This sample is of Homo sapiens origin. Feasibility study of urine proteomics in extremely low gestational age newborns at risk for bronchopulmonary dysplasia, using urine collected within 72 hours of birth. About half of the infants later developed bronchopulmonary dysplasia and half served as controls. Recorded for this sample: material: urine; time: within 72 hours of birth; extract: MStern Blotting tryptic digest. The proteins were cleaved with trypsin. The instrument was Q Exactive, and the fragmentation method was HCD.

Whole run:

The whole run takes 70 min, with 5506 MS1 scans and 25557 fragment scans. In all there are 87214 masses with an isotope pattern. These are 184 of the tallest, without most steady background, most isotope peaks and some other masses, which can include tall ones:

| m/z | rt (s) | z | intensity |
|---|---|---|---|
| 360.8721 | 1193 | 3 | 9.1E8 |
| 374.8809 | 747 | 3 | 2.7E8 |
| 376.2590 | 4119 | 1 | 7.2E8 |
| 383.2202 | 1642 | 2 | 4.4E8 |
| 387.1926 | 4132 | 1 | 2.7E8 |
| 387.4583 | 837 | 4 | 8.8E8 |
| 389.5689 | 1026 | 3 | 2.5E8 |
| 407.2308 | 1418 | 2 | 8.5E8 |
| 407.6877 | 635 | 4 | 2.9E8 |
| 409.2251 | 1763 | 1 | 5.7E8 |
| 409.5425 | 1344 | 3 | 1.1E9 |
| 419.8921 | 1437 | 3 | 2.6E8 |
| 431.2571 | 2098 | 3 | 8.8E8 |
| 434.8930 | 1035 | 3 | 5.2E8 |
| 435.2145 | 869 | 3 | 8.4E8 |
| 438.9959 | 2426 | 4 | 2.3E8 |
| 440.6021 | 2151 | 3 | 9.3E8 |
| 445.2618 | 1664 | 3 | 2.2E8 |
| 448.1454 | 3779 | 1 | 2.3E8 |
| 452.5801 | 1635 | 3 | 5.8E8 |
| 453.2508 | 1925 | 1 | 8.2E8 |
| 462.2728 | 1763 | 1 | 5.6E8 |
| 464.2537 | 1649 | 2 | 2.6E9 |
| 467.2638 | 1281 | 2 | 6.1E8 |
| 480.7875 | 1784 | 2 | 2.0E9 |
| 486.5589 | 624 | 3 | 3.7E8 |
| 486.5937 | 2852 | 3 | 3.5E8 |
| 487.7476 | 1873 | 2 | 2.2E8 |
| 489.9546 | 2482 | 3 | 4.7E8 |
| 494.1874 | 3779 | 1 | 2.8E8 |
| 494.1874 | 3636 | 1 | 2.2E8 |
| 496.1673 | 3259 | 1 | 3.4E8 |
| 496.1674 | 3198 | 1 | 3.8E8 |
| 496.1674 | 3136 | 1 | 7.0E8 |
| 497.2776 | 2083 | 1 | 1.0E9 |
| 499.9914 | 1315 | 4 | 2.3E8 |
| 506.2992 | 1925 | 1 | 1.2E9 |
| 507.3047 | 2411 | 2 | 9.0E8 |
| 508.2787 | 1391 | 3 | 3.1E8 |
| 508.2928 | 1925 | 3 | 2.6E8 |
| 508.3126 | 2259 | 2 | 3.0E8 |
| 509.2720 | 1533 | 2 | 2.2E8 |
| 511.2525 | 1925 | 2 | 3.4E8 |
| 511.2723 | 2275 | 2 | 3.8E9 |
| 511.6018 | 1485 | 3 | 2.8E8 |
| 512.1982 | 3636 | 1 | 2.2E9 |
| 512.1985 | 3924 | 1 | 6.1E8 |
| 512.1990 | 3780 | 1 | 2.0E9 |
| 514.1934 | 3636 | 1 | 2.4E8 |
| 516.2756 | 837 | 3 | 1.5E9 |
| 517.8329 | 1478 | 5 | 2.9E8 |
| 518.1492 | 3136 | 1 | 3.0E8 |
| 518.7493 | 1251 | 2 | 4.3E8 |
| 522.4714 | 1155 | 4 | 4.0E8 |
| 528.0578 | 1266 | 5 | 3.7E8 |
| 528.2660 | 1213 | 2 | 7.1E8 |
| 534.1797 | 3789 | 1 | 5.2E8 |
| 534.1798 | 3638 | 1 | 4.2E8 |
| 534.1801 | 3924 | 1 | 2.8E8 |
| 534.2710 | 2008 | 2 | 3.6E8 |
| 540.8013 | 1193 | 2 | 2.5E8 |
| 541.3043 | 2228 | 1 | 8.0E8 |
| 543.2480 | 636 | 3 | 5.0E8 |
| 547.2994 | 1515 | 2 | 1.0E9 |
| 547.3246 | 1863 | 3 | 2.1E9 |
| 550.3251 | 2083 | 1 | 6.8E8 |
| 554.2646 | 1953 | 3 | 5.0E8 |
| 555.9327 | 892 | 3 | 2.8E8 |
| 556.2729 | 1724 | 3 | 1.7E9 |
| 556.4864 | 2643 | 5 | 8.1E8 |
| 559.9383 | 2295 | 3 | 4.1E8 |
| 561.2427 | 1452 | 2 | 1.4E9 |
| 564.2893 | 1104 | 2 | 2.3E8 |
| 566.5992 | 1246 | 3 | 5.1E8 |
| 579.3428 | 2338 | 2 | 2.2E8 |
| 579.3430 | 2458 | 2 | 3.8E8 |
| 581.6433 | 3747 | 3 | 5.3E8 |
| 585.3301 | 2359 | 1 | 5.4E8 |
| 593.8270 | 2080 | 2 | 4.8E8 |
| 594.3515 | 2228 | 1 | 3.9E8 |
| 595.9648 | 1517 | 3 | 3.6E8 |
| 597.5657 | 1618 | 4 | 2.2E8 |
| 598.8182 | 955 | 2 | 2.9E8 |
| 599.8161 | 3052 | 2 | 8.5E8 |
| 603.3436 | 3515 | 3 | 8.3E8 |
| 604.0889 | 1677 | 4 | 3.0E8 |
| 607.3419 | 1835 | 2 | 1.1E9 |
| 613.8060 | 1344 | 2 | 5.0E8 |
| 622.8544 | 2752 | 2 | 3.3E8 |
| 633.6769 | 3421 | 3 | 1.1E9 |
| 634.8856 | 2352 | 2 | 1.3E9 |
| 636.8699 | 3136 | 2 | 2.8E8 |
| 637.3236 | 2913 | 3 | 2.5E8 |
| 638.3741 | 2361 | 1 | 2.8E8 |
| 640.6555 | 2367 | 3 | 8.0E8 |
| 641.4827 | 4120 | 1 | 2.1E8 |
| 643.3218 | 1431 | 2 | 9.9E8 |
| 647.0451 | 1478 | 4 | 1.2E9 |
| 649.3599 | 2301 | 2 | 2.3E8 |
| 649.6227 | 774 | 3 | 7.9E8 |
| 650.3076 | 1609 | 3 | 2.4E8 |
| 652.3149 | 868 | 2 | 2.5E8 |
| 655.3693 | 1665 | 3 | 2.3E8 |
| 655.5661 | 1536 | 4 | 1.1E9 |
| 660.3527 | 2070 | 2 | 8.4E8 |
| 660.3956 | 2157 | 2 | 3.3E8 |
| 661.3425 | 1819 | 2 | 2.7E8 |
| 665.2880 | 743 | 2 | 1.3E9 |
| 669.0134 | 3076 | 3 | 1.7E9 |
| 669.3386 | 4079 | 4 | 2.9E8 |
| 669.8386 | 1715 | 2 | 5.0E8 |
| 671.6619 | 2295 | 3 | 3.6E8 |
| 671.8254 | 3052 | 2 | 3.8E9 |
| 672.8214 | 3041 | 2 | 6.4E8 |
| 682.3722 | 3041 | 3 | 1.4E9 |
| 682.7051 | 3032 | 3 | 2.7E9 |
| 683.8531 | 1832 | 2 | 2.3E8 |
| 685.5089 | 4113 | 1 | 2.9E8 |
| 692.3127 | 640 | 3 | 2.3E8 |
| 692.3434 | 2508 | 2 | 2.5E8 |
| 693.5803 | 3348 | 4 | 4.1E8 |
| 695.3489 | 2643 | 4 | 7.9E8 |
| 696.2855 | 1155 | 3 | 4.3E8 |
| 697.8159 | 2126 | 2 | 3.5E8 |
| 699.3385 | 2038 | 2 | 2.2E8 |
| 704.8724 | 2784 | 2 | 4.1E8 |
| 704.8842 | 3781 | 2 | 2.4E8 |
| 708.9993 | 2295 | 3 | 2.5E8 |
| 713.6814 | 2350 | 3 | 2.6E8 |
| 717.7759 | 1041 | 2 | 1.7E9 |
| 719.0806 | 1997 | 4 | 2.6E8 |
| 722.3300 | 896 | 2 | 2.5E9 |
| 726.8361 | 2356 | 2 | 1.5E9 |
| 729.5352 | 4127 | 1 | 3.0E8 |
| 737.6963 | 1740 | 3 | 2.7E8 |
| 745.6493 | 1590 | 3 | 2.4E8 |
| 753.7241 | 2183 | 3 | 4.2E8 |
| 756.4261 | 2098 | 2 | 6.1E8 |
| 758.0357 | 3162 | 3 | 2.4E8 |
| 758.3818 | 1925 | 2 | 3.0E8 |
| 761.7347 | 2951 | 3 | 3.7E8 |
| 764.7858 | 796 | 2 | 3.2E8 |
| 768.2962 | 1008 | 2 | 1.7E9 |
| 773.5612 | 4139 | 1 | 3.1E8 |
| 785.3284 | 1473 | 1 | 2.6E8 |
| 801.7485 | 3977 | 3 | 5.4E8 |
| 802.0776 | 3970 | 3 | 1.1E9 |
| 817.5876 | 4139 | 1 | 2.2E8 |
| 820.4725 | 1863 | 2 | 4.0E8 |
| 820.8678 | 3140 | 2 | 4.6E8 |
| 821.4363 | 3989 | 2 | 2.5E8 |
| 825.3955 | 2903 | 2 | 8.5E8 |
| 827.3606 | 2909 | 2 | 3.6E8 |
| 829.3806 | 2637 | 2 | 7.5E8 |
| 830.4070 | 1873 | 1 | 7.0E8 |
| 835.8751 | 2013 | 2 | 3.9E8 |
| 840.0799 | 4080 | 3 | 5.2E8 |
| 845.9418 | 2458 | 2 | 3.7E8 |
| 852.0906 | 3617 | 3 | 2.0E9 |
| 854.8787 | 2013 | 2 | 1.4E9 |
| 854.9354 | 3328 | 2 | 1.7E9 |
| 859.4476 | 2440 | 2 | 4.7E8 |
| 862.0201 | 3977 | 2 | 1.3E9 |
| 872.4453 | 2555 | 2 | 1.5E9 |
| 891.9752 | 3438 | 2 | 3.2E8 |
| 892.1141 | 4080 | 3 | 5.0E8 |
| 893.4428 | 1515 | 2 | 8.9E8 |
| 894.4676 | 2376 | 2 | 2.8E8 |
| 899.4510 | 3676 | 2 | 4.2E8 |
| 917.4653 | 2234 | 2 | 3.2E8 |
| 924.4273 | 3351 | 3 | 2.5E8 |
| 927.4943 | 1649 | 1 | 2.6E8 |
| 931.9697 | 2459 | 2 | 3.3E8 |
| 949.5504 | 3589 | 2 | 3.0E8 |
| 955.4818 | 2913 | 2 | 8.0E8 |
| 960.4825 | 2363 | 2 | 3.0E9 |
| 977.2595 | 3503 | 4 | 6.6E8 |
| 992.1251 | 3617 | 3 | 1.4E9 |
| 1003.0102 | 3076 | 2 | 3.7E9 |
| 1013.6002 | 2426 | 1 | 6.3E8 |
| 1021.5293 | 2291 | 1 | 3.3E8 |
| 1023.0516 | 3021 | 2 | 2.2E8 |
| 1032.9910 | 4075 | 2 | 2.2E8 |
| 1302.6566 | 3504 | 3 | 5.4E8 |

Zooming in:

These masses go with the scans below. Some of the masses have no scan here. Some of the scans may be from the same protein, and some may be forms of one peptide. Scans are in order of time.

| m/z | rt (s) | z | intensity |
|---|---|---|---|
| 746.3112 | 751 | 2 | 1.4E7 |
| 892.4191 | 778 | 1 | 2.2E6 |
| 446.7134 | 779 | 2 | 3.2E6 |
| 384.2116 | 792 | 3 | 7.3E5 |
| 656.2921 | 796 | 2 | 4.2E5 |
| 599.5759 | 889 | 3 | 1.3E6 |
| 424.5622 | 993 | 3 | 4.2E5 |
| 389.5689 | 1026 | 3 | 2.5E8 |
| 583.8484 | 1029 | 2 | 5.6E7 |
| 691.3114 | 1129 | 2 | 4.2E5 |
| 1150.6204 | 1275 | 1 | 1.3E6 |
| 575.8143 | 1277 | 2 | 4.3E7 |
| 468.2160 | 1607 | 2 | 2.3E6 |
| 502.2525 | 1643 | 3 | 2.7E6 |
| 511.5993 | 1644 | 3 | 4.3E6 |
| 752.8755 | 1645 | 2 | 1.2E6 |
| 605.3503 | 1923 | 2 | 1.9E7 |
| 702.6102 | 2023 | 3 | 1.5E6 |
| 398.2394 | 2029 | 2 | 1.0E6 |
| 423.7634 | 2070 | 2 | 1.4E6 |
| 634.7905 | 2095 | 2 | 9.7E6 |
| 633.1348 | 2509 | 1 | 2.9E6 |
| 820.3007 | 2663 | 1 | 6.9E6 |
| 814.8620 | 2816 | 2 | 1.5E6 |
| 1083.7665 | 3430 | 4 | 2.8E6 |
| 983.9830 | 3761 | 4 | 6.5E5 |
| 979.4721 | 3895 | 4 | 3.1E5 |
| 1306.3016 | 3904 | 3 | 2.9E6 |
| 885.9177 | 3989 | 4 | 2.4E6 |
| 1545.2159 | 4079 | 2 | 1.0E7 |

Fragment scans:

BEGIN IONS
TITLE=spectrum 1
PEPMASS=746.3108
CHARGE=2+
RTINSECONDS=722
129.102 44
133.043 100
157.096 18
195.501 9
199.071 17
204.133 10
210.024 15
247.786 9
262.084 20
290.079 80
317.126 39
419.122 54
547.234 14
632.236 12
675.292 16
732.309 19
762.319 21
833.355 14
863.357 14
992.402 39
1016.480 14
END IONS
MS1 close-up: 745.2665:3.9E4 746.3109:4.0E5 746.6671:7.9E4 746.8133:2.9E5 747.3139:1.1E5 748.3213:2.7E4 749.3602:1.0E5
What each peak is: 133.043 -> immonium C(cam) | 290.079 -> b2 | 419.122 -> b3 | 262.084 -> a2 | 732.309 -> y9 | 1016.480 -> y11 | 632.236 -> b5
Peptide: EC(+57.02)EGRQEPASGGGGT
Assignment confidence: uncertain
Source protein: Ephrin type-B receptor 6 (EPHB6, O15197), if the peptide is right

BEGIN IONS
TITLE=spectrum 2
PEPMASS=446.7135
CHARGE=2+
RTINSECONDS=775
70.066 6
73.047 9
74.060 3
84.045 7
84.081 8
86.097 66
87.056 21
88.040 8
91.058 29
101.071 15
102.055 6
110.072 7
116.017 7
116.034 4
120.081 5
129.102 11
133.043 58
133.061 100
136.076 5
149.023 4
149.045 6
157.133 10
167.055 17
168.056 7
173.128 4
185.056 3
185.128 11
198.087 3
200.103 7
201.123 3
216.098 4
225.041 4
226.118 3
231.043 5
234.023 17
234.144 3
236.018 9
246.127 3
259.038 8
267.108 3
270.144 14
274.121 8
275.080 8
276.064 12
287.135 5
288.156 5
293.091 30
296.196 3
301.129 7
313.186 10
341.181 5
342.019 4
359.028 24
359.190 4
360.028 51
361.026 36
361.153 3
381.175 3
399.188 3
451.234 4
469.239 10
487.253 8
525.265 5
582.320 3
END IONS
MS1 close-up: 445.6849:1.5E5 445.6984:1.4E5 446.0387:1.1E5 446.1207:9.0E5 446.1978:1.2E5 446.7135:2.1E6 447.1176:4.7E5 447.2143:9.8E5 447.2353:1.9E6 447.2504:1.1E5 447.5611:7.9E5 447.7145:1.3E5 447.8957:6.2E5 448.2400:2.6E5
What each peak is: 133.061 -> y1 | 86.097 -> immonium L/I | 133.043 -> immonium C(cam) | 293.091 -> y2 | 87.056 -> immonium N | 101.071 -> immonium Q | 270.144 -> int. SSL-18 | 276.064 -> y2-17 | 185.128 -> b2 | 157.133 -> a2 | 469.239 -> b5-18 | 313.186 -> b3 | 487.253 -> b5 | 275.080 -> y2-18 | 84.045 -> immonium Q-17 | 287.135 -> int. AQS | 288.156 -> int. SSL | 116.034 -> y1-17 | 361.153 -> int. SLC(+57.02) | 582.320 -> b6-18
Peptide: IAQSSLC(+57.02)N
Assignment confidence: secure
Source protein: Uteroglobin (SCGB1A1, P11684)

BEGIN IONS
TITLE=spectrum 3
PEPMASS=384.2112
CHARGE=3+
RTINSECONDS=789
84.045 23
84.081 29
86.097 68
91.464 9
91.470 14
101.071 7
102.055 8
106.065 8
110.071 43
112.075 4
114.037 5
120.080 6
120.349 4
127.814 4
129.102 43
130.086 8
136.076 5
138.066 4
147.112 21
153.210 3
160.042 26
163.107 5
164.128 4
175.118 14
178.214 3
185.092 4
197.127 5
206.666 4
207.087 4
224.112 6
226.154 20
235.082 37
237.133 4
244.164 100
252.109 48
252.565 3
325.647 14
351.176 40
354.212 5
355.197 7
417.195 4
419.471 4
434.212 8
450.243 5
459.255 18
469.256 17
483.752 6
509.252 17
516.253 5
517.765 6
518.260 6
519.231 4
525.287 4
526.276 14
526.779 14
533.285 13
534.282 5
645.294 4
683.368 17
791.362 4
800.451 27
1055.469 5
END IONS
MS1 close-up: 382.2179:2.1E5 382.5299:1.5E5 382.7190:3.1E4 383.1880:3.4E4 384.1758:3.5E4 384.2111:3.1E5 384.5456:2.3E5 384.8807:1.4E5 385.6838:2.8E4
What each peak is: 244.164 -> y2 | 86.097 -> immonium L/I | 252.109 -> int. NH | 110.071 -> immonium H | 129.102 -> y1-18 | 351.176 -> b3 | 84.081 -> immonium K-17 | 800.451 -> y7 | 84.045 -> immonium Q-17 | 147.112 -> y1 | 226.154 -> y2-18 | 459.255 -> y4 | 683.368 -> y6-18 | 469.256 -> y8^2 | 526.779 -> y9^2 13C | 526.276 -> y9^2 | 130.086 -> y1-17 | 101.071 -> immonium Q | 355.197 -> y3-17 | 517.765 -> y9-17^2 | 224.112 -> int. NH-28 | 450.243 -> b4 | 354.212 -> y3-18 | 237.133 -> int. HV
Peptide: VNHVT(+27.99)LSQPK
Assignment confidence: favoured
Also possible: VNHVTLS(+27.99)QPK, outside chance
Source protein: Beta-2-microglobulin (B2M, P61769), if the peptide is right

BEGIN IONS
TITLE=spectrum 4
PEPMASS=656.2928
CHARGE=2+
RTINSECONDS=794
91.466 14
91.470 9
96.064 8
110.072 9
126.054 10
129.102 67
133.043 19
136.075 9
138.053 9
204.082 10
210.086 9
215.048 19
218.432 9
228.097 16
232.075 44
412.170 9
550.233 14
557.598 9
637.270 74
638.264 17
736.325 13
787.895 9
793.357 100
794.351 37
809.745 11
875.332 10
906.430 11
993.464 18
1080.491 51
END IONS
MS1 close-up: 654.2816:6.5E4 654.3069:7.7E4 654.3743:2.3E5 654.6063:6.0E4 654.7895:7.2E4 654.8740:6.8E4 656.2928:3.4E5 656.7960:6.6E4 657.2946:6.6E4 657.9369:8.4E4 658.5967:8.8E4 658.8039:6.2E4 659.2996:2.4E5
What each peak is: 793.357 -> y8 | 637.270 -> y6 | 1080.491 -> y11 | 232.075 -> b2 | 133.043 -> immonium C(cam) | 993.464 -> y10 | 550.233 -> y5 | 736.325 -> y7 | 906.430 -> y9 | 204.082 -> a2
Peptide: AC(+57.02)SSLGVSGGTC(+57.02)R
Assignment confidence: secure
Source protein: Ephrin type-B receptor 6 (EPHB6, O15197)

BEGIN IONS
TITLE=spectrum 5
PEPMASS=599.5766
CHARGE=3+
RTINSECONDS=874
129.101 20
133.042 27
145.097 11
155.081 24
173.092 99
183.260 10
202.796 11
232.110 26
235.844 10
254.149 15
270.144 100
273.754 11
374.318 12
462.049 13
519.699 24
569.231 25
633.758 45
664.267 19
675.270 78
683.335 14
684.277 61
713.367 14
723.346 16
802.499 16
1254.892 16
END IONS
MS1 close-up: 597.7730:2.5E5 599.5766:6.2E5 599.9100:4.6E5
What each peak is: 270.144 -> y3 | 173.092 -> b2 | 675.270 -> b12-18^2 | 684.277 -> b12^2 | 633.758 -> b11^2 | 133.042 -> immonium C(cam) | 569.231 -> b10^2 | 155.081 -> b2-18 | 519.699 -> b9^2 | 254.149 -> b3-18 | 145.097 -> a2
Peptide: ATVC(+57.02)DC(+57.02)HGHVETC(+57.02)PGP
Assignment confidence: probable
Source protein: Cadherin-3 (CDH3, P22223)

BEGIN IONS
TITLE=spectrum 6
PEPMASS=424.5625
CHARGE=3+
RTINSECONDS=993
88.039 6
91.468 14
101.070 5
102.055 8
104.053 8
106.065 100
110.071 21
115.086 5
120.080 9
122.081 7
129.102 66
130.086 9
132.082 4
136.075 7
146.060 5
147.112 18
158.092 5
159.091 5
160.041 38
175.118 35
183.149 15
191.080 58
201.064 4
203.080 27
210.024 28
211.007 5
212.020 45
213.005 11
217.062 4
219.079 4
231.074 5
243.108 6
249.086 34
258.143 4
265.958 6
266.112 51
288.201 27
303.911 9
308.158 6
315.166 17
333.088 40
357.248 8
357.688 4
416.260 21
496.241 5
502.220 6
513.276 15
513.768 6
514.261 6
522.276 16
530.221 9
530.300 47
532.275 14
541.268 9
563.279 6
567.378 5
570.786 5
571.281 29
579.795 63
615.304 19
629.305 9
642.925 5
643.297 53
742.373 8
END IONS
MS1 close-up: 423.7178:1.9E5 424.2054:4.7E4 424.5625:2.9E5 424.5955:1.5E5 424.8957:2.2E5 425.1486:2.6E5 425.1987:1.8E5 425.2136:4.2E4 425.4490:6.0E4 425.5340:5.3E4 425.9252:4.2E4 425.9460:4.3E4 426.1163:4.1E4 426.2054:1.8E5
What each peak is: 579.795 -> y9^2 | 643.297 -> b5 | 530.300 -> y4 | 175.118 -> y1 | 571.281 -> y9-17^2 | 288.201 -> y2 | 416.260 -> y3 | 615.304 -> a5 | 522.276 -> y8^2 | 513.276 -> y4-17 | 530.221 -> int. DREE | 102.055 -> immonium E | 742.373 -> b6 | 513.768 -> y8-17^2 | 514.261 -> b4 | 88.039 -> immonium D | 158.092 -> y1-17 | 570.786 -> y9-18^2 | 101.070 -> immonium Q
Peptide: IDREEVNQLR
Assignment confidence: secure
Source protein: Protocadherin-7 (PCDH7, O60245)

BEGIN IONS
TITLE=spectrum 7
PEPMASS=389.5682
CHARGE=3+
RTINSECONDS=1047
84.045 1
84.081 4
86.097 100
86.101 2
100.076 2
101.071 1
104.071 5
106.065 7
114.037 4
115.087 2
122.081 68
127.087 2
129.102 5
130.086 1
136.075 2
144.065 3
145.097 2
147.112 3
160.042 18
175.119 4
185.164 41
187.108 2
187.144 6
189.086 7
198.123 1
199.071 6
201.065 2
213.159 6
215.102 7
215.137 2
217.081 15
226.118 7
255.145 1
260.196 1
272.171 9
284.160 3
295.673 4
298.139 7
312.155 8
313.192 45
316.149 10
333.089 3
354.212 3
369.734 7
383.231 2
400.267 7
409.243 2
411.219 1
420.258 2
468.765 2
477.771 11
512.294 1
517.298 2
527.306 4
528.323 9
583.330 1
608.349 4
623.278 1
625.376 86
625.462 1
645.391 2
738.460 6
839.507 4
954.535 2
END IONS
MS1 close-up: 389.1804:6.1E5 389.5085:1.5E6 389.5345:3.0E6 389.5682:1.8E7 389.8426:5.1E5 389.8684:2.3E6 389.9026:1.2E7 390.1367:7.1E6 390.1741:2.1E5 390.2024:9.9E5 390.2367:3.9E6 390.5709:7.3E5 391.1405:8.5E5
What each peak is: 86.097 -> immonium L/I | 625.376 -> y5 | 313.192 -> y5^2 | 185.164 -> a2 | 217.081 -> int. DT | 477.771 -> y8^2 | 316.149 -> int. VDT | 528.323 -> y4 | 272.171 -> y2 | 189.086 -> int. DT-28 | 400.267 -> y3 | 226.118 -> int. PQ | 369.734 -> y6^2 | 298.139 -> int. VDT-18 | 215.102 -> int. VD | 187.144 -> int. TL-28 | 199.071 -> int. DT-18 | 738.460 -> y6 | 213.159 -> b2 | 84.081 -> immonium K-17 | 608.349 -> y5-17 | 839.507 -> y7 | 175.119 -> y1 | 527.306 -> y9^2 | 354.212 -> int. PQK | 420.258 -> y7^2 | 187.108 -> int. VD-28 | 954.535 -> y8 | 468.765 -> y8-18^2 | 215.137 -> int. TL | 255.145 -> y2-17 | 198.123 -> int. PQ-28 | 101.071 -> immonium Q | 411.219 -> b4-18 | 84.045 -> immonium Q-17
Peptide: LVDTLPQKPR
Assignment confidence: secure
Source protein: Uteroglobin (SCGB1A1, P11684)

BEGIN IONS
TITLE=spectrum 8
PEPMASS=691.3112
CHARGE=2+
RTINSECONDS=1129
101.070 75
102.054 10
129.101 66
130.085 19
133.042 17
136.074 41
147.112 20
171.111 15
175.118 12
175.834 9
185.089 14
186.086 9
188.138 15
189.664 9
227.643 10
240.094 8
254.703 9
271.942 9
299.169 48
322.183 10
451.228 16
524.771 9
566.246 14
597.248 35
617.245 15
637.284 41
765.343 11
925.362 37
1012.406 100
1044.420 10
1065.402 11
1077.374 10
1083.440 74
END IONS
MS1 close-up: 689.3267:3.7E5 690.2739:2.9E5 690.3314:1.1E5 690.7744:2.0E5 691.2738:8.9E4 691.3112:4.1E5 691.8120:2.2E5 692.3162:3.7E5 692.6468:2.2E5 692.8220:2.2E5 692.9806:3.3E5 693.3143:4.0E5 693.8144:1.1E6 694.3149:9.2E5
What each peak is: 1012.406 -> y8 | 101.070 -> immonium Q | 1083.440 -> y9 | 299.169 -> b3 | 637.284 -> y5 | 925.362 -> y7 | 597.248 -> y10-18^2 | 133.042 -> immonium C(cam) | 451.228 -> y3 | 171.111 -> b2 | 566.246 -> y4 | 175.118 -> y1 | 765.343 -> y6 | 102.054 -> immonium E | 322.183 -> y2 | 186.086 -> int. GQ
Peptide: LGQASC(+57.02)QADEFR
Assignment confidence: secure
Source protein: Low-density lipoprotein receptor-related protein 3 (LRP3, O75074)

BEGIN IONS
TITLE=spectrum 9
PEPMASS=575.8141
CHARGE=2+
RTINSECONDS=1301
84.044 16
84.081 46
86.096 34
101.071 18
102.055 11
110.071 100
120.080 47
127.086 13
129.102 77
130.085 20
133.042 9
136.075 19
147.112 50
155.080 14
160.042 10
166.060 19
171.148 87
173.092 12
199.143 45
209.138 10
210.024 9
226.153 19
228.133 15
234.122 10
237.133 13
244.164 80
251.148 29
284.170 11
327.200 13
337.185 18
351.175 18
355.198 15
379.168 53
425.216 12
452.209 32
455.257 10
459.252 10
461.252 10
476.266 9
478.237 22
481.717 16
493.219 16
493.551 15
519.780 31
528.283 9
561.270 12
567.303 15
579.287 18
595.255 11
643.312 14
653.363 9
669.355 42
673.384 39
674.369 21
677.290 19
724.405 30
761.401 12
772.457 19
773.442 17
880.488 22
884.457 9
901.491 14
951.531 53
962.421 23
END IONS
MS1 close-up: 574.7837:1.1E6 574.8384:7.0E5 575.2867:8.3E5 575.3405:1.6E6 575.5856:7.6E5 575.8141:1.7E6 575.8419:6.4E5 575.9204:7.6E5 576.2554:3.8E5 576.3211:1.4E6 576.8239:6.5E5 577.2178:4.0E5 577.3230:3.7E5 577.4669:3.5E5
What each peak is: 110.071 -> immonium H | 244.164 -> y2 | 129.102 -> y1-18 | 379.168 -> b3 | 147.112 -> y1 | 84.081 -> immonium K-17 | 673.384 -> y6 | 86.096 -> immonium L/I | 478.237 -> b4 | 674.369 -> b6-18 | 130.085 -> y1-17 | 772.457 -> y7 | 226.153 -> y2-18 | 101.071 -> immonium Q | 579.287 -> b5 | 351.175 -> a3 | 84.044 -> immonium Q-17 | 355.198 -> y3-17 | 567.303 -> precursor-17^2 | 761.401 -> b7-18 | 561.270 -> b5-18 | 459.252 -> y4 | 455.257 -> y8^2
Peptide: (+27.99)-VNHVTLSQPK
Assignment confidence: probable
Source protein: Beta-2-microglobulin (B2M, P61769)

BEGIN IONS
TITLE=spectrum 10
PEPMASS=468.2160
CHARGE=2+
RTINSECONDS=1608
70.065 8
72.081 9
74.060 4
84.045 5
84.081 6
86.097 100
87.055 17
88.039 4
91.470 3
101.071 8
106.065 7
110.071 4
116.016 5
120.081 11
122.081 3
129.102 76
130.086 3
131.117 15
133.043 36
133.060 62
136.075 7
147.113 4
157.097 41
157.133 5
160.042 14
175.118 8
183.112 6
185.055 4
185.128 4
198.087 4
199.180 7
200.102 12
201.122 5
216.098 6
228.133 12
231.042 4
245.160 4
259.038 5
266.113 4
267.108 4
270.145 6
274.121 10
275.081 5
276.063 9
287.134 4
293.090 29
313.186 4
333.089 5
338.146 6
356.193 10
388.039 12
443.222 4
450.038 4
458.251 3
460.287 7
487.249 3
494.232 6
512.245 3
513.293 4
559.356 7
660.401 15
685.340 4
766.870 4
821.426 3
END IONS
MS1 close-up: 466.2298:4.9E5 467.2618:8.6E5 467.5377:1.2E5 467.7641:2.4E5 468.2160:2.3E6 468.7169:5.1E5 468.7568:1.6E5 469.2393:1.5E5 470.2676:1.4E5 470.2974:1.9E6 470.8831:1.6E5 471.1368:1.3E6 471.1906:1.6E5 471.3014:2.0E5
Compared with scan 2, this peptide measures about 43.00 Da heavier. Shared peaks include that scan's y1 and y2. Shifted by that mass: that scan's b2 to 228.133, b3 to 356.193.
What each peak is: 86.097 -> immonium L/I | 129.102 -> a1 | 133.060 -> y1 | 157.097 -> b1 | 133.043 -> immonium C(cam) | 293.090 -> y2 | 87.055 -> immonium N | 228.133 -> b2 | 200.102 -> int. AQ | 356.193 -> b3 | 274.121 -> int. LC(+57.02) | 276.063 -> y2-17 | 101.071 -> immonium Q | 183.112 -> int. SL-18 | 216.098 -> int. QS | 275.081 -> y2-18 | 84.045 -> immonium Q-17 | 201.122 -> int. SL | 443.222 -> b4 | 287.134 -> int. AQS | 198.087 -> int. QS-18 | 512.245 -> b5-18
Peptide: (+43.01)-IAQSSLC(+57.02)N
Assignment confidence: probable
Source protein: Uteroglobin (SCGB1A1, P11684)

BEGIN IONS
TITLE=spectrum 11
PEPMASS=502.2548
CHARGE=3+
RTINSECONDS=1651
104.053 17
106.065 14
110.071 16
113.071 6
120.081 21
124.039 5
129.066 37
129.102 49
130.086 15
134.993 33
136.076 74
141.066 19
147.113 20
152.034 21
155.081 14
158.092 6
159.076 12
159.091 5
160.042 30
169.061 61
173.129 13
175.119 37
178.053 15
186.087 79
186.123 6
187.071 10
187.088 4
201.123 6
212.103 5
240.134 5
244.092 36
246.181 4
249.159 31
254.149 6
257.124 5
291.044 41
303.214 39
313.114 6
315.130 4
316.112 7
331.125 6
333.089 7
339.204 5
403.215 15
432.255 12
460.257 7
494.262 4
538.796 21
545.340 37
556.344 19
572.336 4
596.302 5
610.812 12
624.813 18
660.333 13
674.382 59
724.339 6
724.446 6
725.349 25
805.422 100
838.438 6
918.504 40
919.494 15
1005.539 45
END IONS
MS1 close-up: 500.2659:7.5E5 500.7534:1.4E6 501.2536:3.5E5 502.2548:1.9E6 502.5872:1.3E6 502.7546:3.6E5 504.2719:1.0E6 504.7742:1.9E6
What each peak is: 805.422 -> y6 | 186.087 -> b2 | 169.061 -> b2-17 | 674.382 -> y5 | 1005.539 -> y8 | 918.504 -> y7 | 303.214 -> y2 | 175.119 -> y1 | 545.340 -> y4 | 129.066 -> int. AG | 244.092 -> int. AGD | 538.796 -> y9^2 | 141.066 -> int. AS-18 | 624.813 -> y11^2 | 104.053 -> immonium M | 403.215 -> y6^2 | 173.129 -> int. SL-28 | 660.333 -> y12^2 | 159.076 -> int. AS | 432.255 -> y3 | 187.071 -> int. DA | 158.092 -> a2 | 331.125 -> int. GDAS | 201.123 -> int. SL | 257.124 -> b3 | 596.302 -> y10^2 | 494.262 -> y8-18^2 | 315.130 -> int. AGDA
Peptide: GQAGDASLMELEKR
Assignment confidence: secure
Source protein: Disintegrin and metalloproteinase domain-containing protein 22 (ADAM22, Q9P0K1)

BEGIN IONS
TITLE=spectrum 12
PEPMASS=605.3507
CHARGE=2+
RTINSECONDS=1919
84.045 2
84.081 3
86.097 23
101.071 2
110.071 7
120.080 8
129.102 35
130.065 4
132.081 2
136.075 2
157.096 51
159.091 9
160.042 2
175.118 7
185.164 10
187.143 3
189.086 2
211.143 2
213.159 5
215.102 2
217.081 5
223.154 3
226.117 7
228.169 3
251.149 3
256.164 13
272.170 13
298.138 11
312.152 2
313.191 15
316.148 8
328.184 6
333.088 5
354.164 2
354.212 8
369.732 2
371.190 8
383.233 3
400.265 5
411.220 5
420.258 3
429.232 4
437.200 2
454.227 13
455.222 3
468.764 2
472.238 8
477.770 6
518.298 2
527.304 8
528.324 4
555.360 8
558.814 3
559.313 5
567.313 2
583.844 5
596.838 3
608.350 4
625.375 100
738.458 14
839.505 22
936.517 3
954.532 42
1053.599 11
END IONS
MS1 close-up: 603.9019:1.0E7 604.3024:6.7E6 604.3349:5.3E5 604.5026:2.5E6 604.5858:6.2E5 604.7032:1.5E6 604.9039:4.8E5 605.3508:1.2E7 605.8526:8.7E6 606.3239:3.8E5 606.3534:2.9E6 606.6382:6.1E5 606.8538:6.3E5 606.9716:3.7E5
Compared with scan 7, this peptide measures about 43.00 Da heavier. The peaks in common include scan 7's y5^2, y6, y6^2, y7, y7^2, y8, y8^2 and y9^2. Shifted by that mass: that scan's b2 to 256.164.
What each peak is: 625.375 -> y5 | 157.096 -> b1 | 954.532 -> y8 | 129.102 -> a1 | 86.097 -> immonium L/I | 839.505 -> y7 | 313.191 -> y5^2 | 738.458 -> y6 | 454.227 -> b4-18 | 256.164 -> b2 | 272.170 -> y2 | 1053.599 -> y9 | 298.138 -> int. VDT-18 | 527.304 -> y9^2 | 371.190 -> b3 | 316.148 -> int. VDT | 472.238 -> b4 | 354.212 -> int. PQK | 226.117 -> int. PQ | 175.118 -> y1 | 477.770 -> y8^2 | 217.081 -> int. DT | 400.265 -> y3 | 608.350 -> y5-17 | 528.324 -> y4 | 429.232 -> int. VDTL | 84.081 -> immonium K-17 | 596.838 -> precursor-17^2 | 936.517 -> y8-18 | 228.169 -> a2 | 420.258 -> y7^2 | 215.102 -> int. VD | 518.298 -> b9^2 | 567.313 -> b5-18 | 369.732 -> y6^2 | 101.071 -> immonium Q | 468.764 -> y8-18^2 | 84.045 -> immonium Q-17 | 211.143 -> int. LP | 189.086 -> int. DT-28
Peptide: (+43.01)-LVDTLPQKPR
Assignment confidence: probable
Source protein: Uteroglobin (SCGB1A1, P11684)

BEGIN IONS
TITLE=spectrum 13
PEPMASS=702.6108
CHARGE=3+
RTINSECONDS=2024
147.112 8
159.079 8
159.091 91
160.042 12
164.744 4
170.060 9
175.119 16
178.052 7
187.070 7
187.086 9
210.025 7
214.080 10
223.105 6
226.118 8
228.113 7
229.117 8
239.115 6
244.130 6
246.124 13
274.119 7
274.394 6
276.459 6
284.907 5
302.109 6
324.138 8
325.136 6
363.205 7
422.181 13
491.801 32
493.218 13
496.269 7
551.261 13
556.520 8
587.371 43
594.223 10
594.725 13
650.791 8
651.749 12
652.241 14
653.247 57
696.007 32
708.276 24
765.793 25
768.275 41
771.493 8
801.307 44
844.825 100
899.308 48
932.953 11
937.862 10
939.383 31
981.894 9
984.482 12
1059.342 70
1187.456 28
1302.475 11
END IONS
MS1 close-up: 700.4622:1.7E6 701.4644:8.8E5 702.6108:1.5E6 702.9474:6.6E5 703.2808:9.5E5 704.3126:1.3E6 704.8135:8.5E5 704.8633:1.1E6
What each peak is: 844.825 -> y14^2 | 159.091 -> immonium W | 1059.342 -> y8 | 653.247 -> y5 | 899.308 -> y7 | 801.307 -> y13^2 | 768.275 -> y6 | 765.793 -> y12^2 | 708.276 -> y11^2 | 175.119 -> y1 | 422.181 -> y3 | 246.124 -> int. SW-28 | 594.725 -> y9^2 13C | 493.218 -> y4 | 1302.475 -> y10 | 594.223 -> y9^2 | 937.862 -> y15^2 | 214.080 -> b3-18 | 229.117 -> int. DL | 274.119 -> int. SW | 187.070 -> int. AD | 244.130 -> int. DK
Peptide: GSSWSADLDKC(+57.02)MDC(+57.02)ASC(+57.02)R
Assignment confidence: secure
Source protein: Tumor necrosis factor receptor superfamily member 12A (TNFRSF12A, Q9NP84)

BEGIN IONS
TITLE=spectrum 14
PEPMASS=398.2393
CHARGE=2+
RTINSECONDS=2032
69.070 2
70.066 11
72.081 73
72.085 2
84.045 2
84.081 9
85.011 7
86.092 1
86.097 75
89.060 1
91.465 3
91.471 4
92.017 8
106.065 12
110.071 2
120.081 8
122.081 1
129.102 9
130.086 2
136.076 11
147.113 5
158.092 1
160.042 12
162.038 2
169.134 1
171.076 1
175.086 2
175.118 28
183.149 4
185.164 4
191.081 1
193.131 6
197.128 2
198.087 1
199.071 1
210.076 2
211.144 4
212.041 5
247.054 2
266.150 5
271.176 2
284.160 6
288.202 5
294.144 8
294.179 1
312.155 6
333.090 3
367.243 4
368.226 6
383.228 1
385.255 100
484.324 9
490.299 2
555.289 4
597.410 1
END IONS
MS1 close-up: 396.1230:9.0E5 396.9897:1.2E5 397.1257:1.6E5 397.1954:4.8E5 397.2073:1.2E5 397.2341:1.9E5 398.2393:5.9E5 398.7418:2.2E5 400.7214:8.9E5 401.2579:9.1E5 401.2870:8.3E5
What each peak is: 385.255 -> y3 | 86.097 -> immonium L/I | 72.081 -> immonium V | 175.118 -> y1 | 70.066 -> immonium P | 484.324 -> y4 | 294.144 -> b3-18 | 284.160 -> a3 | 312.155 -> b3 | 368.226 -> y3-17 | 288.202 -> y2 | 211.144 -> int. PL | 367.243 -> y3-18 | 183.149 -> int. PL-28 | 197.128 -> int. VP | 271.176 -> y2-17 | 84.045 -> a1 | 199.071 -> b2 | 169.134 -> int. VP-28 | 597.410 -> y5 | 171.076 -> a2 | 158.092 -> y1-17
Peptide: (-17.03)-QSIVPLR
Assignment confidence: probable
Source protein: Disintegrin and metalloproteinase domain-containing protein 22 (ADAM22, Q9P0K1) (or a close relative)

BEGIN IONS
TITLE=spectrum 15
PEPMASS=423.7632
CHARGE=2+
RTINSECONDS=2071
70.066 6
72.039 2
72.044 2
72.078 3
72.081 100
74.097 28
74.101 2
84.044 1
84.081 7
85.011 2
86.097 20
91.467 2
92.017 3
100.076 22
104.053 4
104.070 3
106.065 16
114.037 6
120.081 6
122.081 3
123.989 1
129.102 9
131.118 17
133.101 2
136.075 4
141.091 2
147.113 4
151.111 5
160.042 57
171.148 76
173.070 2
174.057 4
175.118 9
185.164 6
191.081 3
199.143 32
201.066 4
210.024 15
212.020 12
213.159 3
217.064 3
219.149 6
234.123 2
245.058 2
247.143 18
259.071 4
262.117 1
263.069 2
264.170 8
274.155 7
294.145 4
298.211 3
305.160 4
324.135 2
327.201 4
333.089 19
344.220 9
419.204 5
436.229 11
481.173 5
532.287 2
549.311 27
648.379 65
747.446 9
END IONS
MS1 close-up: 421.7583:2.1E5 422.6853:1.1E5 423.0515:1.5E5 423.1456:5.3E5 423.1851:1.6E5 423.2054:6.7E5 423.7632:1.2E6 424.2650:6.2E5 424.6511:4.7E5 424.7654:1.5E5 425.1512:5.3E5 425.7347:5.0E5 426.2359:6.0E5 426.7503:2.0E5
What each peak is: 72.081 -> immonium V | 171.148 -> a2 | 648.379 -> y5 | 199.143 -> b2 | 549.311 -> y4 | 86.097 -> immonium L/I | 436.229 -> y3 | 175.118 -> y1 | 747.446 -> y6 | 120.081 -> immonium F | 185.164 -> int. VL-28 | 419.204 -> y3-17 | 305.160 -> y2-17 | 327.201 -> int. VLN | 298.211 -> b3 | 213.159 -> int. VL | 532.287 -> y4-17 | 234.123 -> int. NF-28 | 262.117 -> int. NF
Peptide: VVVLNFR
Assignment confidence: secure
Source protein: Procollagen C-endopeptidase enhancer 2 (PCOLCE2, Q9UKZ9)

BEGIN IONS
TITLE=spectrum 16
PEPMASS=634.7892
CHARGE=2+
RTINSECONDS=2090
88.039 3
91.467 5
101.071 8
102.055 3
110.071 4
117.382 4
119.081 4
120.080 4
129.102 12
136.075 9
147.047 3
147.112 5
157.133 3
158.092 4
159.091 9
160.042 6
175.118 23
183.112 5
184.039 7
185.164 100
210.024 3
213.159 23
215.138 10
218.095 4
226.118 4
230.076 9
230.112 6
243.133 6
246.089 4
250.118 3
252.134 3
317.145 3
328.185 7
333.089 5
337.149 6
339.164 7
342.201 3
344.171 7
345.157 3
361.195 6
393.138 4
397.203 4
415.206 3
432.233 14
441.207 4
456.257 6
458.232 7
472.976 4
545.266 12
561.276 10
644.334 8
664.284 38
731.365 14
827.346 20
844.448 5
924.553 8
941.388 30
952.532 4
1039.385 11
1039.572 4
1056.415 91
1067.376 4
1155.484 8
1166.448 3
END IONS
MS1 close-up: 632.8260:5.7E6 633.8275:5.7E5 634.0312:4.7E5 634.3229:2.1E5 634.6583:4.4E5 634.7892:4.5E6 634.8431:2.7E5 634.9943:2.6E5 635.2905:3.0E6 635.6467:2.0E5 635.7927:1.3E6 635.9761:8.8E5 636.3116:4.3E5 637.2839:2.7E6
What each peak is: 185.164 -> a2 | 1056.415 -> y8 | 664.284 -> y5 | 941.388 -> y7 | 213.159 -> b2 | 175.118 -> y1 | 827.346 -> y6 | 432.233 -> y3 | 1039.385 -> y8-17 | 561.276 -> y4 | 136.075 -> immonium Y | 159.091 -> immonium W | 230.076 -> int. DN | 1155.484 -> y9 | 344.171 -> y2-17 | 328.185 -> b3 | 361.195 -> y2 | 393.138 -> int. DNY | 158.092 -> y1-17 | 88.039 -> immonium D | 415.206 -> y3-17 | 102.055 -> immonium E
Peptide: LVDNYCEAWR
Assignment confidence: secure
Source protein: Collagen alpha-1(XV) chain (COL15A1, P39059)

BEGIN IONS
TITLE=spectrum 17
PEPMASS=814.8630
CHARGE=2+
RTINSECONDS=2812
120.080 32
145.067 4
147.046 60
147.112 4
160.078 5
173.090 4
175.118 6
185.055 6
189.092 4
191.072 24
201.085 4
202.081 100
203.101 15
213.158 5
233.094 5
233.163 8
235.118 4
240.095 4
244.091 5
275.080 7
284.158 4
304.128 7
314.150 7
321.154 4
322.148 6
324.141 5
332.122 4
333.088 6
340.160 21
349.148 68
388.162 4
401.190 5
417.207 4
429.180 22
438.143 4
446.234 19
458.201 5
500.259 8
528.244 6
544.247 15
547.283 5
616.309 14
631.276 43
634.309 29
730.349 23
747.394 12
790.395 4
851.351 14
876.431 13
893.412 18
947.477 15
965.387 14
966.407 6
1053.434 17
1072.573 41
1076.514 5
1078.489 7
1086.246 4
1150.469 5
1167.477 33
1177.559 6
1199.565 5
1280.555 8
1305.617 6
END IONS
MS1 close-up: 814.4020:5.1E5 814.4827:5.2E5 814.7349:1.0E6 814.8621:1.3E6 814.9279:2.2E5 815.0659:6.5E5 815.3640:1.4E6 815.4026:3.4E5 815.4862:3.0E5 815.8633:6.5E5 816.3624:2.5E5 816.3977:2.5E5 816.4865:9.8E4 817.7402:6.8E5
What each peak is: 202.081 -> b2 | 349.148 -> b3 | 631.276 -> y6 | 1167.477 -> y10 | 120.080 -> immonium F | 730.349 -> y7 | 340.160 -> y3 | 893.412 -> y8 | 1053.434 -> y9 | 544.247 -> y5 | 203.101 -> y2 | 1280.555 -> y11 | 275.080 -> int. NC(+57.02) | 322.148 -> y3-18 | 185.055 -> b2-17 | 1150.469 -> y10-17 | 235.118 -> int. HP | 388.162 -> int. LNC(+57.02) | 321.154 -> a3 | 438.143 -> int. NC(+57.02)Y | 332.122 -> b3-17
Peptide: SNFLNC(+57.02)YVSGFHPS
Assignment confidence: secure
Source protein: Beta-2-microglobulin (B2M, P61769)

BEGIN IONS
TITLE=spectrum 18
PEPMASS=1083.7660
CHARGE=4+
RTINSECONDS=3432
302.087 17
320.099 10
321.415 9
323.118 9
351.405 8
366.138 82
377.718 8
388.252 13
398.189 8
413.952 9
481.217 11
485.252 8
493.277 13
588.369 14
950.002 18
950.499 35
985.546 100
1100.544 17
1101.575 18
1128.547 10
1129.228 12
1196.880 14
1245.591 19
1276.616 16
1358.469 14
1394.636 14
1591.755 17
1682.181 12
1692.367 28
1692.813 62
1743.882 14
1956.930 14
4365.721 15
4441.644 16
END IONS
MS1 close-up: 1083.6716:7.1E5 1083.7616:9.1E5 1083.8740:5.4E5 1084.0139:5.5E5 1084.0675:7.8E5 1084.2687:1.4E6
What each peak is: 985.546 -> y9 | 1245.591 -> b12 | 588.369 -> y5 | 493.277 -> y9^2 | 388.252 -> y3
Peptide: EAGHSVSGIYMIKPENSNGPMQLWC(+57.02)ENSLDPGGWTVIQK isolated at M+2
Assignment confidence: outside chance
Also possible: EAGHSVSGIYMIKPENSN(+0.98)GPMQLWC(+57.02)ENSLDPGGWTVIQK isolated at M+1, outside chance
Source protein: Angiopoietin-related protein 1 (ANGPTL1, O95841), if the peptide is right

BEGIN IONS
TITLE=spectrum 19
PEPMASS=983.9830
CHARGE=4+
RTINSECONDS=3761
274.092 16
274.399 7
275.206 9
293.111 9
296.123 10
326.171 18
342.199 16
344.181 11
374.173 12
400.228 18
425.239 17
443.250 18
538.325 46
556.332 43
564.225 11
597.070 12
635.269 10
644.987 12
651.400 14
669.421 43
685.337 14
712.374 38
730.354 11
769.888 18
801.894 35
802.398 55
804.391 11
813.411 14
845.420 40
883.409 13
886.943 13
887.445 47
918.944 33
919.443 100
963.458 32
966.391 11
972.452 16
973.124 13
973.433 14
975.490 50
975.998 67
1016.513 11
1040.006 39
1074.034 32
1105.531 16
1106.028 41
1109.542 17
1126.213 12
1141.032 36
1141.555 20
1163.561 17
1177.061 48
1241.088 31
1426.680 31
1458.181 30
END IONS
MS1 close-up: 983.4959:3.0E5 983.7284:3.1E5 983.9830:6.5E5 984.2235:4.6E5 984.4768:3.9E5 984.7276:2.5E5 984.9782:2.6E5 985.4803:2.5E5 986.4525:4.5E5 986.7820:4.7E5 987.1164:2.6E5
What each peak is: 919.443 -> y16^2 13C | 975.998 -> y17^2 13C | 802.398 -> y14^2 13C | 975.490 -> y17^2 | 887.445 -> y16-64^2 13C | 538.325 -> b5-18 | 669.421 -> b6 | 556.332 -> b5 | 1106.028 -> y19^2 13C | 845.420 -> y15^2 | 1040.006 -> y18^2 | 1141.032 -> y20^2 | 801.894 -> y14^2 | 918.944 -> y16^2 | 1241.088 -> y22^2 | 1458.181 -> y26^2 | 326.171 -> int. IET-18 | 443.250 -> b4 | 425.239 -> b4-18 | 1163.561 -> y31^3 | 342.199 -> b3 | 972.452 -> y26^3 | 1105.531 -> y19^2 | 651.400 -> b6-18 | 813.411 -> y15-64^2 | 886.943 -> y16-64^2 | 374.173 -> int. MEL | 1016.513 -> b9 | 564.225 -> int. PSSYE | 344.181 -> int. IET | 635.269 -> int. PSSYEA | 275.206 -> y2 | 293.111 -> int. YE
Peptide: VIETLLMDTPSSYEAAMELFSPDQDM(+15.99)REAGAQLKK isolated at M+2
Assignment confidence: favoured
Also possible: VIETLLMDTPSSYEAAMELFSP(+15.99)DQDMREAGAQLKK isolated at M+2, outside chance
Source protein: Uteroglobin (SCGB1A1, P11684)

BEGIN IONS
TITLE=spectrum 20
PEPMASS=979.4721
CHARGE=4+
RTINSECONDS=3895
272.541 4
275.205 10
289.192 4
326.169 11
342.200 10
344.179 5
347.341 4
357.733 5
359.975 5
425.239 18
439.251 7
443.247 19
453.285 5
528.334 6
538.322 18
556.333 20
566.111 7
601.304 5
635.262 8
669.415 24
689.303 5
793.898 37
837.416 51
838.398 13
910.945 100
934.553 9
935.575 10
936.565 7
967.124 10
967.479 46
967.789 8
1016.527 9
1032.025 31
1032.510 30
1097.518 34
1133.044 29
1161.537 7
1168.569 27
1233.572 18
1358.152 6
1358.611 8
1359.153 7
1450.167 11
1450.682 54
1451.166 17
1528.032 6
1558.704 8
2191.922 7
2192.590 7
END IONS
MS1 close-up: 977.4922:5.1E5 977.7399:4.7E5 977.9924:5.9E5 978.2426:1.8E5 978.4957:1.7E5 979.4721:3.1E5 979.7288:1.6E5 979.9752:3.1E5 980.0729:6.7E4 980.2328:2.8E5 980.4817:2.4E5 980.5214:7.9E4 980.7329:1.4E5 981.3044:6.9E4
What each peak is: 910.945 -> y16^2 | 1450.682 -> b13 | 837.416 -> y15^2 | 967.479 -> y17^2 | 793.898 -> y14^2 | 1097.518 -> y19^2 | 1032.025 -> y18^2 | 1133.044 -> y20^2 | 1168.569 -> y21^2 | 669.415 -> b6 | 556.333 -> b5 | 443.247 -> b4 | 538.322 -> b5-18 | 425.239 -> b4-18 | 1450.167 -> y26^2 | 326.169 -> int. IET-18 | 967.124 -> y26^3 | 342.200 -> b3 | 275.205 -> y2 | 1016.527 -> b9 | 635.262 -> int. PSSYEA | 1358.152 -> y24^2 | 528.334 -> a5 | 344.179 -> int. IET
Peptide: VIETLLMDTPSSYEAAMELFSPDQDMREAGAQLKK
Assignment confidence: probable
Source protein: Uteroglobin (SCGB1A1, P11684)

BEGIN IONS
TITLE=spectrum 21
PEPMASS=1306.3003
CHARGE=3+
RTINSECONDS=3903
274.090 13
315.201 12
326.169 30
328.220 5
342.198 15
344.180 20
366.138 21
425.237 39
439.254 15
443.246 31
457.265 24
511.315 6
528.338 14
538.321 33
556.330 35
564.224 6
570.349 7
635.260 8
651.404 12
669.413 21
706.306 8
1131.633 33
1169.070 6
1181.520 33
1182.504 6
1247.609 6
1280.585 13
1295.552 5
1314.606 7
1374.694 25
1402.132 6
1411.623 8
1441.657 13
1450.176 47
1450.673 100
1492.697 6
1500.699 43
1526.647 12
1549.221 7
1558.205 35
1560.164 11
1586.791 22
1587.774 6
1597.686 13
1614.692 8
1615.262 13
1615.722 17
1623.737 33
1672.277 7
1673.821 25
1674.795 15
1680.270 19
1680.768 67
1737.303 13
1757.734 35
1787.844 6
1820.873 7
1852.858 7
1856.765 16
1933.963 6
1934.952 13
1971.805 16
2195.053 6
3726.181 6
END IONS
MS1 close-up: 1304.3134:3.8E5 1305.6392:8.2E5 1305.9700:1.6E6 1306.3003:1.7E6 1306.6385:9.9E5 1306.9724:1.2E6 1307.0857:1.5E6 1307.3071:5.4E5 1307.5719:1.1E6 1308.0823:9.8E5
What each peak is: 1450.673 -> y26^2 13C | 1680.768 -> y30^2 13C | 1450.176 -> y26^2 | 1500.699 -> y27^2 | 425.237 -> b4-18 | 556.330 -> b5 | 1558.205 -> y28^2 | 1623.737 -> y29^2 | 538.321 -> b5-18 | 1131.633 -> y10 | 443.246 -> b4 | 326.169 -> int. IET-18 | 1673.821 -> y15 | 1374.694 -> y12 | 457.265 -> int. IETL | 1586.791 -> y14 | 669.413 -> b6 | 344.180 -> int. IET | 1680.270 -> y30^2 | 342.198 -> b3 | 528.338 -> a5 | 1441.657 -> y26-17^2 | 1934.952 -> y17 13C | 651.404 -> b6-18 | 635.260 -> int. PSSYEA | 1549.221 -> y28-18^2 | 1852.858 -> b17 | 1314.606 -> y23^2 | 1820.873 -> y16 | 570.349 -> y5-17 | 564.224 -> int. PSSYE | 1933.963 -> y17 | 328.220 -> int. TLL
Peptide: VIETLLMDTPSSYEAAMELFSPDQDMREAGAQLKK isolated at M+2
Assignment confidence: probable
Source protein: Uteroglobin (SCGB1A1, P11684)

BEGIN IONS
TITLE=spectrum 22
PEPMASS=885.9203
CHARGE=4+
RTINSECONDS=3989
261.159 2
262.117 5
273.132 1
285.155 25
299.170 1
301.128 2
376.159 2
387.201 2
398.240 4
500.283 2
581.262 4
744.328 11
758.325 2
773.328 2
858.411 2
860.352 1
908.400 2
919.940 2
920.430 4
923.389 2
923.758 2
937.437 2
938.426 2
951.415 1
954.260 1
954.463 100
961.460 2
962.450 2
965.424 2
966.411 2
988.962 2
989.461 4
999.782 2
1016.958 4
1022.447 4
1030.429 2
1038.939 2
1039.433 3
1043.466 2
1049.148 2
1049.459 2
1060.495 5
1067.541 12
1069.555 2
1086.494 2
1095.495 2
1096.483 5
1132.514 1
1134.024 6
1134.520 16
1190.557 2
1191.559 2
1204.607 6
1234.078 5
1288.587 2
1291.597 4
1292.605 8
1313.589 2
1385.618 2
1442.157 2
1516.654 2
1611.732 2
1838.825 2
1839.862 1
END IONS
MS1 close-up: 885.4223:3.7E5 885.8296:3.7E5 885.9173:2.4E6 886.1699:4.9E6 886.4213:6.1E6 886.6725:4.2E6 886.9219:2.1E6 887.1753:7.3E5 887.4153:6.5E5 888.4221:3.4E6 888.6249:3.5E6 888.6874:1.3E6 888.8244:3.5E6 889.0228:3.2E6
What each peak is: 954.463 -> y8 | 285.155 -> b3 | 1134.520 -> y20^2 13C | 1067.541 -> y9 | 744.328 -> y6 | 1134.024 -> y20^2 | 1204.607 -> y10 | 1060.495 -> y19^2 | 1234.078 -> y22^2 | 262.117 -> int. FN | 581.262 -> y5 | 1291.597 -> y23^2 | 398.240 -> b4 | 1016.958 -> y18^2 | 261.159 -> int. LF | 376.159 -> int. FNN | 937.437 -> y8-17 | 961.460 -> y25^3 | 919.940 -> y16^2 | 301.128 -> int. NW | 1190.557 -> y21^2 | 273.132 -> int. NW-28
Peptide: GQVLFNNWDSIFSGHGGQFNMHIPIYSFDGR
Assignment confidence: secure
Source protein: Collagen alpha-1(XV) chain (COL15A1, P39059)

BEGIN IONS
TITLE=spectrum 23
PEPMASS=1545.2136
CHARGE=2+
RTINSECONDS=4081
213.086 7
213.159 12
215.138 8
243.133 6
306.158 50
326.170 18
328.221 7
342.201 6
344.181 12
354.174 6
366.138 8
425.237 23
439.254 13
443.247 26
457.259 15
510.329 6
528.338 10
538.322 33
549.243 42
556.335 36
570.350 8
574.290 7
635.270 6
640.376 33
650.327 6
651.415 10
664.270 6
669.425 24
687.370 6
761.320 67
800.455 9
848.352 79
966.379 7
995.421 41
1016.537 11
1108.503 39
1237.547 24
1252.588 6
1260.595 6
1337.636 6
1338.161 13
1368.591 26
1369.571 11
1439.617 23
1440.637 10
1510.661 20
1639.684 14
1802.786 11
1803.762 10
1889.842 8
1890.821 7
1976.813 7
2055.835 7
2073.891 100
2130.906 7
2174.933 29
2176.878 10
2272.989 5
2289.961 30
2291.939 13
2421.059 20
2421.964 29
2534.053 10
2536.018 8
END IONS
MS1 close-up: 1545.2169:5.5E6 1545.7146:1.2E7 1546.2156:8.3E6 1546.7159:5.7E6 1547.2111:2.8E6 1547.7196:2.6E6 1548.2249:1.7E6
Relative to scan 20, this peptide measures about 825.45 Da lighter. The peaks in common include that scan's b3, b4, b5, b6 and b9.
What each peak is: 2073.891 -> y18 | 848.352 -> y7 | 761.320 -> y6 | 306.158 -> y2 | 549.243 -> y4 | 995.421 -> y8 | 1108.503 -> y9 | 556.335 -> b5 | 538.322 -> b5-18 | 2289.961 -> y20 | 2174.933 -> y19 | 443.247 -> b4 | 1368.591 -> y11 | 1237.547 -> y10 | 669.425 -> b6 | 425.237 -> b4-18 | 1439.617 -> y12 | 1510.661 -> y13 | 326.170 -> int. IET-18 | 1639.684 -> y14 | 344.181 -> int. IET | 213.159 -> b2 | 1802.786 -> y15 | 1016.537 -> b9 | 528.338 -> a5 | 2534.053 -> y22 | 800.455 -> b7 | 215.138 -> int. TL | 328.221 -> int. TLL | 213.086 -> int. PD | 1976.813 -> y17 | 342.201 -> b3 | 243.133 -> int. IE | 664.270 -> y5
Peptide: VIETLLMDTPSSYEAAMELFSPDQDMR
Assignment confidence: secure
Source protein: Uteroglobin (SCGB1A1, P11684)

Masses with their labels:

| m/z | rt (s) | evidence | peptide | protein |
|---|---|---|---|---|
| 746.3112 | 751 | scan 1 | EC(+57.02)EGRQEPASGGGGT (only a guess) | EPHB6, if the peptide is right |
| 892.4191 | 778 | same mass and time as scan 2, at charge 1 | IAQSSLC(+57.02)N | SCGB1A1 |
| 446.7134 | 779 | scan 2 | IAQSSLC(+57.02)N | SCGB1A1 |
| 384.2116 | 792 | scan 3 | VNHVT(+27.99)LSQPK (uncertain) | B2M, if the peptide is right |
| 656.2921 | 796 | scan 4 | AC(+57.02)SSLGVSGGTC(+57.02)R | EPHB6 |
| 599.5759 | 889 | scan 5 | ATVC(+57.02)DC(+57.02)HGHVETC(+57.02)PGP | CDH3 |
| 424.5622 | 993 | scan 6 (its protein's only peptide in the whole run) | IDREEVNQLR | PCDH7 (rests on one peptide) |
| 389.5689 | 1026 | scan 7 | LVDTLPQKPR | SCGB1A1 |
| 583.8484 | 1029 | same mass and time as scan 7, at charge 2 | LVDTLPQKPR | SCGB1A1 |
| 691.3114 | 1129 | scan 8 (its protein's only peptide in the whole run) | LGQASC(+57.02)QADEFR | LRP3 (rests on one peptide) |
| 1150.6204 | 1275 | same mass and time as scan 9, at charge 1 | (+27.99)-VNHVTLSQPK | B2M |
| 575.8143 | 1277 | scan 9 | (+27.99)-VNHVTLSQPK | B2M |
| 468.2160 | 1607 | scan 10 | (+43.01)-IAQSSLC(+57.02)N | SCGB1A1 |
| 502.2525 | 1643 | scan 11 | GQAGDASLMELEKR | ADAM22 |
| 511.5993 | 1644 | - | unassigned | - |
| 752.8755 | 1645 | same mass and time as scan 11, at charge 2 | GQAGDASLMELEKR | ADAM22 |
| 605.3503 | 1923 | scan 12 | (+43.01)-LVDTLPQKPR | SCGB1A1 |
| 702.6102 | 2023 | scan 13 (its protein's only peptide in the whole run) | GSSWSADLDKC(+57.02)MDC(+57.02)ASC(+57.02)R | TNFRSF12A (rests on one peptide) |
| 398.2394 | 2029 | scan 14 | (-17.03)-QSIVPLR | ADAM22 (or a close relative) |
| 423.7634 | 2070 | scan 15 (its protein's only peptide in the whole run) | VVVLNFR | PCOLCE2 (rests on one peptide) |
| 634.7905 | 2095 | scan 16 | LVDNYCEAWR | COL15A1 |
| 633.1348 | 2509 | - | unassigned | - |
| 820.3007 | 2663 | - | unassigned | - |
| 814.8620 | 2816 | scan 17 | SNFLNC(+57.02)YVSGFHPS | B2M |
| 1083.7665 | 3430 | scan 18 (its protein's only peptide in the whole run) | EAGHSVSGIYMIKPENSNGPMQLWC(+57.02)ENSLDPGGWTVIQK isolated at M+2 (only a guess) | ANGPTL1, if the peptide is right (rests on one peptide) |
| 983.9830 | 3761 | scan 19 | VIETLLMDTPSSYEAAMELFSPDQDM(+15.99)REAGAQLKK isolated at M+2 (site uncertain) | SCGB1A1 |
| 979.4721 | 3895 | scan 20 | VIETLLMDTPSSYEAAMELFSPDQDMREAGAQLKK | SCGB1A1 |
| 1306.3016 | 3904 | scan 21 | VIETLLMDTPSSYEAAMELFSPDQDMREAGAQLKK isolated at M+2 | SCGB1A1 |
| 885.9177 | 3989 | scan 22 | GQVLFNNWDSIFSGHGGQFNMHIPIYSFDGR | COL15A1 |
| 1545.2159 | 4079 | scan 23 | VIETLLMDTPSSYEAAMELFSPDQDMR | SCGB1A1 |

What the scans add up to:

- Scans 2, 7, 10, 12, 19, 20, 21 and 23: 4 peptides of Uteroglobin (SCGB1A1, P11684). These scans cover residues 30-74 and 84-91 of its 91 residues.
- Scans 9 and 17: 2 peptides of Beta-2-microglobulin (B2M, P61769). These scans cover residues 40-53 and 102-111 of its 119 residues. Scan 3 may belong here too.
- Scans 11 and 14: 2 peptides of Disintegrin and metalloproteinase domain-containing protein 22 (ADAM22, Q9P0K1). These scans cover residues 26-39 and 48-54 of its 906 residues. 1 of the peptides could also come from a close relative.
- Scans 16 and 22: 2 peptides of Collagen alpha-1(XV) chain (COL15A1, P39059). These scans cover residues 1280-1310 and 1334-1343 of its 1388 residues.